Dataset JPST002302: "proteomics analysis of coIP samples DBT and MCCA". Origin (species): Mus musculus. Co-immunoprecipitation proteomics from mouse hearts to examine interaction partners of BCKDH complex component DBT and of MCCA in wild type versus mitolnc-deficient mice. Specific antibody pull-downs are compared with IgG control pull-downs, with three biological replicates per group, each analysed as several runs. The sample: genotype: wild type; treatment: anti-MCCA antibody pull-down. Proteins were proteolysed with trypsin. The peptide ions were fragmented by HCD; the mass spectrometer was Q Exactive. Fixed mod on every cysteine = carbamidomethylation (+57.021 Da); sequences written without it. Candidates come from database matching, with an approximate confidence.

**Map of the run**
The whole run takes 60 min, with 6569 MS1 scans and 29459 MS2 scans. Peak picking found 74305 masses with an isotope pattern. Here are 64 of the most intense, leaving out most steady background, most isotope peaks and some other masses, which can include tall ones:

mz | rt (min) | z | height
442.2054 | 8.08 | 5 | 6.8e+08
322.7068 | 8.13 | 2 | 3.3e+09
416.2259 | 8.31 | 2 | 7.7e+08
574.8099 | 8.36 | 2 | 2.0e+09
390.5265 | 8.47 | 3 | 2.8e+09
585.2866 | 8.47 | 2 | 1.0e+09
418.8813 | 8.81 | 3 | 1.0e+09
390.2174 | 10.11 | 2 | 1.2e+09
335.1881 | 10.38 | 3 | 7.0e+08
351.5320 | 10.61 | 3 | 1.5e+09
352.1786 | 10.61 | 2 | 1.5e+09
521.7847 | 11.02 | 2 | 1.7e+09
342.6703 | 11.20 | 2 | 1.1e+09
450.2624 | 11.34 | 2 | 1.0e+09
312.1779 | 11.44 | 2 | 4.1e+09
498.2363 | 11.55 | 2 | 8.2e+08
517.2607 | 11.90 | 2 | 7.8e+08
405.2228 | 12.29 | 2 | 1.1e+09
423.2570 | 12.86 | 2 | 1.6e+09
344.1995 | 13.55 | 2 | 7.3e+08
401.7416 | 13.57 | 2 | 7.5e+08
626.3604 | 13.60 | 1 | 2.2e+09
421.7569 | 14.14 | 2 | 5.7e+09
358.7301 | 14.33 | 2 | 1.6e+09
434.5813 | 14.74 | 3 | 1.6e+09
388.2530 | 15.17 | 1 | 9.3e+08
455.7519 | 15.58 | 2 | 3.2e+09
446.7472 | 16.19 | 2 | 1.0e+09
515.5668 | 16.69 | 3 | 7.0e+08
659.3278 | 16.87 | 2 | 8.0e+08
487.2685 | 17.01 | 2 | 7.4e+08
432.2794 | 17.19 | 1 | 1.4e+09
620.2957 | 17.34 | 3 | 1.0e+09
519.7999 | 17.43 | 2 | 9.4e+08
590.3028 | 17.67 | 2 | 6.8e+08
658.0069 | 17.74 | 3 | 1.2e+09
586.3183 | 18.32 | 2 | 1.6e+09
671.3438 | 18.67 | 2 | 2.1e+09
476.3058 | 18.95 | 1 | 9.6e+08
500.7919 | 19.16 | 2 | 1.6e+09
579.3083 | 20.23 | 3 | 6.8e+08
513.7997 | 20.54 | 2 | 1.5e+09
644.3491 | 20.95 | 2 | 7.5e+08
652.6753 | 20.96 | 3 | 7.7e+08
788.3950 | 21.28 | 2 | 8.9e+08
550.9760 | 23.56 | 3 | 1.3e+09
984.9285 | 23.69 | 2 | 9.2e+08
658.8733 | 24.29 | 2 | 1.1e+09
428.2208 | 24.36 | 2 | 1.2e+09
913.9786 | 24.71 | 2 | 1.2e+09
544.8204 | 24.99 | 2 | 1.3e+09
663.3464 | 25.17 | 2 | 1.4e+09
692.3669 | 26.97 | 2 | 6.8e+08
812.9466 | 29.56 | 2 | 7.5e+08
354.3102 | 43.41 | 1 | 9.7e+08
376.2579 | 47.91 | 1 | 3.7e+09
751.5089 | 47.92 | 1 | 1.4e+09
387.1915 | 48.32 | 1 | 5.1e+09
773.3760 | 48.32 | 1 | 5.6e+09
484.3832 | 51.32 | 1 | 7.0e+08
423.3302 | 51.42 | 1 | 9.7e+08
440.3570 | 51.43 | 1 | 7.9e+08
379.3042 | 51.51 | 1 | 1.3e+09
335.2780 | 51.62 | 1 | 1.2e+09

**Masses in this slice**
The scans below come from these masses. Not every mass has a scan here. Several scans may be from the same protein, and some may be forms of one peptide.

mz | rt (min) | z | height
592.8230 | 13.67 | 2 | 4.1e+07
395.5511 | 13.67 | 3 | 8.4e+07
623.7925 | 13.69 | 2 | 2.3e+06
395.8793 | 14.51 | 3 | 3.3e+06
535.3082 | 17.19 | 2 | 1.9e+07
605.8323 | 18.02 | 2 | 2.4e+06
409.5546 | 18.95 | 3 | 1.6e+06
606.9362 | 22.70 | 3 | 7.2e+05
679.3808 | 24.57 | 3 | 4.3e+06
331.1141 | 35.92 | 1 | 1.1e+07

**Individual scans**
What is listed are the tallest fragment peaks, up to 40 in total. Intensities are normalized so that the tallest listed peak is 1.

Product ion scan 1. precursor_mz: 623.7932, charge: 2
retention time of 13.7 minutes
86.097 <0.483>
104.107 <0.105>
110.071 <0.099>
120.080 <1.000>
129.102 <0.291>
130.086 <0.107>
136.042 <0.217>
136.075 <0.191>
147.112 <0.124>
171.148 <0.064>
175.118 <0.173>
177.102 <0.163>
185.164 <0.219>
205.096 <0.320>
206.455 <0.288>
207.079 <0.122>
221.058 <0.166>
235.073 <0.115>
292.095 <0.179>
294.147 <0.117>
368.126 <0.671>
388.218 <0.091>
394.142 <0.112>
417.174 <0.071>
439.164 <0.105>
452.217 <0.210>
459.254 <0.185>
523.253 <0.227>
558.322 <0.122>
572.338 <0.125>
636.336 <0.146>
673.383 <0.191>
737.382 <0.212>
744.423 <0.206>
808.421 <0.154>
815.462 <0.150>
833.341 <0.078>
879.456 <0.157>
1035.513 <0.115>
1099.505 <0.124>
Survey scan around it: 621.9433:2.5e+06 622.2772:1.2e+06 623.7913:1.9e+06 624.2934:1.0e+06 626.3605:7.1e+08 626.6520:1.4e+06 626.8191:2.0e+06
Interpreted peaks: y1+ +K 147.112, y2+ +M[+15.9949] 294.147, y4+ +GT 452.217, y5+ +A 523.253, y6+ +L 636.336, y7+ +T 737.382, y8+ +A 808.421, y9+ +A 879.456, y11+ +GM[+31.9898] 1099.505, b2+ +FG 205.096, b3+ +M[+31.9898] 368.126, b4+ +A 439.164, y1-H2O+ 129.102, y1-NH3+ 130.086, y4-CH4SO+ 388.218, y5-CH4SO+ 459.254, y6-CH4SO+ 572.338, y7-CH4SO+ 673.383, y8-CH4SO+ 744.423, y9-CH4SO+ 815.462, y11-CH4SO+ 1035.513, a2+ 177.102, internal M[+31.9898]A-CO 207.079, internal GM[+31.9898] 221.058, internal M[+31.9898]A 235.073, internal GM[+31.9898]A 292.095, imm(L/I) 86.097, imm(F) 120.080
First choice: FGM[+31.9898]AATLAGTM[+15.9949]K
P(correct): 90%
Runners-up: none
Source protein: Very long-chain specific acyl-CoA dehydrogenase, mitochondrial (Acadvl, P50544)

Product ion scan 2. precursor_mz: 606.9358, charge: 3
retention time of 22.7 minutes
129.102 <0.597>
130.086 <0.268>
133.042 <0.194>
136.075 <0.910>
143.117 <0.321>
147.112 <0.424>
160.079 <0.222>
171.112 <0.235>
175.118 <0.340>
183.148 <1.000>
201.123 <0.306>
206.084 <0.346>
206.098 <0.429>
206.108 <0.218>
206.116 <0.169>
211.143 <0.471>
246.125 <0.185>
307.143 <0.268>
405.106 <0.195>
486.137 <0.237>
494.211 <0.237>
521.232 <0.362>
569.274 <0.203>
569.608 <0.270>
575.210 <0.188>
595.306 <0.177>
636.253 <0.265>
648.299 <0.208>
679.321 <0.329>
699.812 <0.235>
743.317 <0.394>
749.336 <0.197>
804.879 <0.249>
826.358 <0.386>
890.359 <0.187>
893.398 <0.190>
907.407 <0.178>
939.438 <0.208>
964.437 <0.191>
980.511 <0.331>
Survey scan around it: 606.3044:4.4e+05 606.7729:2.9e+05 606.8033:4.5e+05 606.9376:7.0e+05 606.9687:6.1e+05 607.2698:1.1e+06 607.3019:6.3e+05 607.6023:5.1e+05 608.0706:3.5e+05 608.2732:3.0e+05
Interpreted peaks: y1+ +K 147.112, y7+ 743.317, y8+ +M[+15.9949] 890.359, b2+ +VA 171.112, b5+ +DEC 575.210, y1-H2O+ 129.102, y1-NH3+ 130.086, y7-CH4SO+ 679.321, y8-CH4SO+ 826.358, y9-CH4SO+ 939.438, a2+ 143.117, imm(C(cam)) 133.042
First choice: VADECIQIM[+15.9949]GGM[+15.9949]GFMK
P(correct): 65%
Runners-up: VADECIQIM[+15.9949]GGMGFM[+15.9949]K (25%)
The site of the modification is ambiguous.
Source protein: Very long-chain specific acyl-CoA dehydrogenase, mitochondrial (Acadvl, P50544)

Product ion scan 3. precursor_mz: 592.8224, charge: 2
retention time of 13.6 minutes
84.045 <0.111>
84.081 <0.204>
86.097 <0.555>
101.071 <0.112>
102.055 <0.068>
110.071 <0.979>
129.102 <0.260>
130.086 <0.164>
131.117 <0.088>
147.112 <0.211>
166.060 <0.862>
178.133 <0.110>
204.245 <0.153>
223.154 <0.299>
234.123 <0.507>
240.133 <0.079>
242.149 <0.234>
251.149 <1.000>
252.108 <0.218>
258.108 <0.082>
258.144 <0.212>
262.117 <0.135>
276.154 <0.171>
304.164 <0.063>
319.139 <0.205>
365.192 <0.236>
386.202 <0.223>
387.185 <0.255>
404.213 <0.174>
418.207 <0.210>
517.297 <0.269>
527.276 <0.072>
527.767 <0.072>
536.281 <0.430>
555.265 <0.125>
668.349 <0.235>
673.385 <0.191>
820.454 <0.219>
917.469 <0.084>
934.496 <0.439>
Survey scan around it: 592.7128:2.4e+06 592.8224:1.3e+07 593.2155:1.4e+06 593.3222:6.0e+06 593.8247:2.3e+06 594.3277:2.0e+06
Interpreted peaks: y1+ +K 147.112, y2+ +E 276.154, y3+ +Q 404.213, y4+ +I 517.297, y6+ +GV 673.385, y7+ +F 820.454, y8+ +N 934.496, y9++ +H 536.281, b2+ +IH 251.149, b3+ +N 365.192, b6+ +FGV 668.349, y1-H2O+ 129.102, y1-NH3+ 130.086, y2-H2O+ 258.144, y3-H2O+ 386.202, y3-NH3+ 387.185, y8-NH3+ 917.469, y9-H2O++ 527.276, y9-NH3++ 527.767, a2+ 223.154, internal NF-CO 234.123, internal IQ 242.149, internal HN 252.108, internal QE 258.108, internal NF 262.117, internal FGV 304.164, internal NFG 319.139, internal NFGV 418.207, imm(E-H2O) 84.045, imm(K-NH3) 84.081, imm(L/I) 86.097, imm(Q) 101.071, imm(E) 102.055, imm(H) 110.071
First choice: IHNFGVIQEK
P(correct): 99%
Runners-up: none
Source protein: Very long-chain specific acyl-CoA dehydrogenase, mitochondrial (Acadvl, P50544)

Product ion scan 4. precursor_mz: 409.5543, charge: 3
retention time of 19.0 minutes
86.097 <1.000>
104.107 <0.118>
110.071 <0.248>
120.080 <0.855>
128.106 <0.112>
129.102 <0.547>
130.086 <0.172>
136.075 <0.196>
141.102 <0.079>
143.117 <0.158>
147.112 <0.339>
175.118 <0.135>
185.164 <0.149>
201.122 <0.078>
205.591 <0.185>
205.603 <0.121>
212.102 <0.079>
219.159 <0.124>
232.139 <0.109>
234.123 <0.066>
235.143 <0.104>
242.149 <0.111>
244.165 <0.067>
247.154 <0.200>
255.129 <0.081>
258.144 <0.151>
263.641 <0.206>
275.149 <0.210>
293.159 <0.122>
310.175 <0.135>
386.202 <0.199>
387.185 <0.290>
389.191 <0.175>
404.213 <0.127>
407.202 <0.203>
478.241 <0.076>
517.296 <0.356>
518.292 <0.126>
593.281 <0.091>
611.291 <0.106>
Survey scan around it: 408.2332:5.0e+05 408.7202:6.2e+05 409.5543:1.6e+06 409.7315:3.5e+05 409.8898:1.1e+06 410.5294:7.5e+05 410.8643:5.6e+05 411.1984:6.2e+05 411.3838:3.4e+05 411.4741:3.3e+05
Against scan 3, this peptide measures about 42.01 Da heavier. Recurring here: that scan's y1+, y3+ and y4+. Moved by the same mass: that scan's b2+ to 293.159, b3+ to 407.202.
Interpreted peaks: y1+ +K 147.112, y3+ +QE 404.213, y4+ +I 517.296, b2+ +[+42.0106]-IH 293.159, b3+ +N 407.202, b5+ +FG 611.291, y1-H2O+ 129.102, y1-NH3+ 130.086, y2-H2O+ 258.144, y3-H2O+ 386.202, y3-NH3+ 387.185, b2-H2O+ 275.149, b3-H2O+ 389.191, b5-H2O+ 593.281, a1+ 128.106, internal IQ 242.149, imm(L/I) 86.097, imm(H) 110.071, imm(F) 120.080
First choice: [+42.0106]-IHNFGVIQEK
P(correct): 85%
Runners-up: none
Source protein: Very long-chain specific acyl-CoA dehydrogenase, mitochondrial (Acadvl, P50544)

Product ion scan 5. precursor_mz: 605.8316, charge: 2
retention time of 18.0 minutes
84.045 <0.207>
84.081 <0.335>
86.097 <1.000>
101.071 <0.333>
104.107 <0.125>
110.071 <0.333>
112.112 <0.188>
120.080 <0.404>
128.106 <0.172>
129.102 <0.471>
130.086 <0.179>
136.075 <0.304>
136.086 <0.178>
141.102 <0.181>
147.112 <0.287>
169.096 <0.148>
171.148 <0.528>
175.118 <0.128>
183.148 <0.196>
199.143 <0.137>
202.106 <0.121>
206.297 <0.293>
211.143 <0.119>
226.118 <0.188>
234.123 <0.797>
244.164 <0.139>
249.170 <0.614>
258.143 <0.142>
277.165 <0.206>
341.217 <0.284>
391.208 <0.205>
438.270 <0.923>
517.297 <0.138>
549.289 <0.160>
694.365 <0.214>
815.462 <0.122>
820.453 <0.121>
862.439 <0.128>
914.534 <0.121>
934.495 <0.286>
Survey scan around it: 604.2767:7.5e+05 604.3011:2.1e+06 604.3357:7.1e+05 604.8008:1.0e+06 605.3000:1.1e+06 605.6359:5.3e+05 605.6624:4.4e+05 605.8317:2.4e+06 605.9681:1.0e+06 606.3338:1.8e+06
Interpreted peaks: y1+ +K 147.112, y4+ +IQE 517.297, y7+ +FGV 820.453, y8+ +N 934.495, b2+ +[+26.0157]-IH 277.165, b3+ +N 391.208, b6+ +FGV 694.365, y1-H2O+ 129.102, y1-NH3+ 130.086, y2-H2O+ 258.143, a1+ 112.112, a2+ 249.170, internal VIQ 341.217, imm(E-H2O) 84.045, imm(K-NH3) 84.081, imm(L/I) 86.097, imm(Q) 101.071, imm(H) 110.071, imm(F) 120.080
First choice: [+26.0157]-IHNFGVIQEK
P(correct): 35%
Runners-up: none
Source protein: Very long-chain specific acyl-CoA dehydrogenase, mitochondrial (Acadvl, P50544), if the peptide is right

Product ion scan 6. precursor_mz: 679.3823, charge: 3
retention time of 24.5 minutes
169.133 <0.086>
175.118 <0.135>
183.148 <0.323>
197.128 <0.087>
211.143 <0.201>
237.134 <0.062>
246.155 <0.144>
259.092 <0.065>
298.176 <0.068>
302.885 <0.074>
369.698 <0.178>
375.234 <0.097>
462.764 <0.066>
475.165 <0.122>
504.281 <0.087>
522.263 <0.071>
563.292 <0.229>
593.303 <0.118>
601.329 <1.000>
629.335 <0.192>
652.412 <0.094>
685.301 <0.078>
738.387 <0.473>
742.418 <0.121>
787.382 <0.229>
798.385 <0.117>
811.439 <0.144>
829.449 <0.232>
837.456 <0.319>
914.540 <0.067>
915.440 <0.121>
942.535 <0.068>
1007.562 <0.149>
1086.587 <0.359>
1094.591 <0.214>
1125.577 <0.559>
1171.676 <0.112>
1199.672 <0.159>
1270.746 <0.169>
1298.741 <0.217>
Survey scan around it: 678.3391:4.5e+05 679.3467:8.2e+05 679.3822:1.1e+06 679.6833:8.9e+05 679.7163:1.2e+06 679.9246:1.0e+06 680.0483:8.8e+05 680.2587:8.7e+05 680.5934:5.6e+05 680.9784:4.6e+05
Interpreted peaks: y1+ +R 175.118, y3+ +LS 375.234, y4+ +E 504.281, y5+ +P 601.329, y6+ +H 738.387, y6++ 369.698, y7+ +V 837.456, y9+ +GI 1007.562, y10+ +S 1094.591, b7+ 629.335, b8+ +L 742.418, b9+ +S 829.449, b10+ +L 942.535, b12+ +SG 1086.587, b13+ +I 1199.672, b14+ +V 1298.741, b9-H2O+ 811.439, b10-H2O++ 462.764, a10+ 914.540, a13+ 1171.676, a14+ 1270.746, internal VH 237.134
First choice: RTGIGSGLSLSGIVHPELSR
P(correct): 90%
Runners-up: none
Source protein: Very long-chain specific acyl-CoA dehydrogenase, mitochondrial (Acadvl, P50544)

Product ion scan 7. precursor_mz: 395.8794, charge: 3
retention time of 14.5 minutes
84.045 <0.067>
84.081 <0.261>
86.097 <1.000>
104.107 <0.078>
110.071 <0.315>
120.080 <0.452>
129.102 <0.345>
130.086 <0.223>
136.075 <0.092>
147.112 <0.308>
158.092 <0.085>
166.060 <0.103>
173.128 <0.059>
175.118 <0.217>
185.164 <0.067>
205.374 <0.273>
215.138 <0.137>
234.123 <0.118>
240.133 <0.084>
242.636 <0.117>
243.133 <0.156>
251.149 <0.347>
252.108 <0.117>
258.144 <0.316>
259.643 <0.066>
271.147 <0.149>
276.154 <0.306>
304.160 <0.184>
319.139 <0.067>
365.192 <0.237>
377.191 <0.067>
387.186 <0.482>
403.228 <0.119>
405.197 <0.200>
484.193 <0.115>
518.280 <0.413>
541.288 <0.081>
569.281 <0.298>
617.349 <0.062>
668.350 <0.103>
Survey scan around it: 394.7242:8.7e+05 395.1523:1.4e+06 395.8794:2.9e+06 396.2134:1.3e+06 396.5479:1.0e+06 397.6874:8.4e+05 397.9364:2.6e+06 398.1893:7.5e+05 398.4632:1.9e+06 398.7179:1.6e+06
Compared with scan 3, the neutral mass is about 0.99 Da heavier. The peaks in common include that scan's b2+, b3+, b6+, y1+ and y2+. Shifted by that mass: that scan's y3+ to 405.197, y4+ to 518.280.
Interpreted peaks: y1+ +K 147.112, y2+ +E 276.154, y3+ +Q[+0.9840] 405.197, y4+ +I 518.280, y4++ 259.643, y5+ +V 617.349, b2+ +IH 251.149, b3+ +N 365.192, b5+ +FG 569.281, b6+ +V 668.350, y1-H2O+ 129.102, y1-NH3+ 130.086, y2-H2O+ 258.144, y3-H2O+ 387.186, a5+ 541.288, internal IQ[+0.9840]-CO 215.138, internal IQ[+0.9840] 243.133, internal HN 252.108, internal NFG 319.139, imm(E-H2O) 84.045, imm(K-NH3) 84.081, imm(L/I) 86.097, imm(H) 110.071, imm(F) 120.080
First choice: IHNFGVIQ[+0.9840]EK
P(correct): 99%
Runners-up: none
Source protein: Very long-chain specific acyl-CoA dehydrogenase, mitochondrial (Acadvl, P50544)

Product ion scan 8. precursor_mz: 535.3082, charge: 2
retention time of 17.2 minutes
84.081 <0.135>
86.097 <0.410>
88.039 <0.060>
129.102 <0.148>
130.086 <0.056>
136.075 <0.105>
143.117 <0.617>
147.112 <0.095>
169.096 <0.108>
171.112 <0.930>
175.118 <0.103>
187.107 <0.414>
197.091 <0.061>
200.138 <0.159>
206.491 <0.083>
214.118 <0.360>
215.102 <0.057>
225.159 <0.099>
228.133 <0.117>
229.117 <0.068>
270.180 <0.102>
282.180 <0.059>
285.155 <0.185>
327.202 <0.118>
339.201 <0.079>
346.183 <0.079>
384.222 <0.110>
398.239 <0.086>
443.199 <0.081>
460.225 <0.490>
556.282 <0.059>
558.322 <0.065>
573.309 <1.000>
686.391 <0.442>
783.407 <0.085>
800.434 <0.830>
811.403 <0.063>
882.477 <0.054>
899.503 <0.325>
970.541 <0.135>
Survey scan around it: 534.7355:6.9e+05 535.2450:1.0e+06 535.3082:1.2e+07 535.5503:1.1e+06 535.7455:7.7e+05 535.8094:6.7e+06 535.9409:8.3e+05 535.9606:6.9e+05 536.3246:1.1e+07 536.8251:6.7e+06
Interpreted peaks: y1+ +R 175.118, y3+ +NG 346.183, y4+ +N 460.225, y5+ +L 573.309, y6+ +I 686.391, y7+ +N 800.434, y8+ +V 899.503, y9+ +A 970.541, b2+ +VA 171.112, b3+ +V 270.180, b4+ +N 384.222, y4-NH3+ 443.199, y5-NH3+ 556.282, y7-NH3+ 783.407, y8-NH3+ 882.477, a2+ 143.117, internal NI-CO 200.138, internal VN 214.118, internal NI 228.133, internal AVN 285.155, internal VNI 327.202, internal AVNI 398.239, imm(L/I) 86.097
First choice: VAVNILNNGR
P(correct): 99%
Runners-up: none
Source protein: Very long-chain specific acyl-CoA dehydrogenase, mitochondrial (Acadvl, P50544)

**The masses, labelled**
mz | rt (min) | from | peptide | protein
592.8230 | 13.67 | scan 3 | IHNFGVIQEK | Acadvl
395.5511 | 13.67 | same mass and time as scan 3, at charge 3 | IHNFGVIQEK | Acadvl
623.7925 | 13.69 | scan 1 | FGM[+31.9898]AATLAGTM[+15.9949]K | Acadvl
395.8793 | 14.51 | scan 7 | IHNFGVIQ[+0.9840]EK | Acadvl
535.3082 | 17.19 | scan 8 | VAVNILNNGR | Acadvl
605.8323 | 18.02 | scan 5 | [+26.0157]-IHNFGVIQEK (only a guess) | Acadvl, if the peptide is right
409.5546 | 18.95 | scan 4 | [+42.0106]-IHNFGVIQEK | Acadvl
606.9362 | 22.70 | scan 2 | VADECIQIM[+15.9949]GGM[+15.9949]GFMK (site uncertain) | Acadvl
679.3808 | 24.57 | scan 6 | RTGIGSGLSLSGIVHPELSR | Acadvl
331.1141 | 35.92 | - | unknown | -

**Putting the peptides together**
- Scans 1, 2, 3, 4, 6, 7 and 8: 5 peptides of Very long-chain specific acyl-CoA dehydrogenase, mitochondrial (Acadvl, P50544). These scans cover residues 333-354, 374-383, 430-445 and 513-532 of its 656 residues. Scan 5 may belong here too.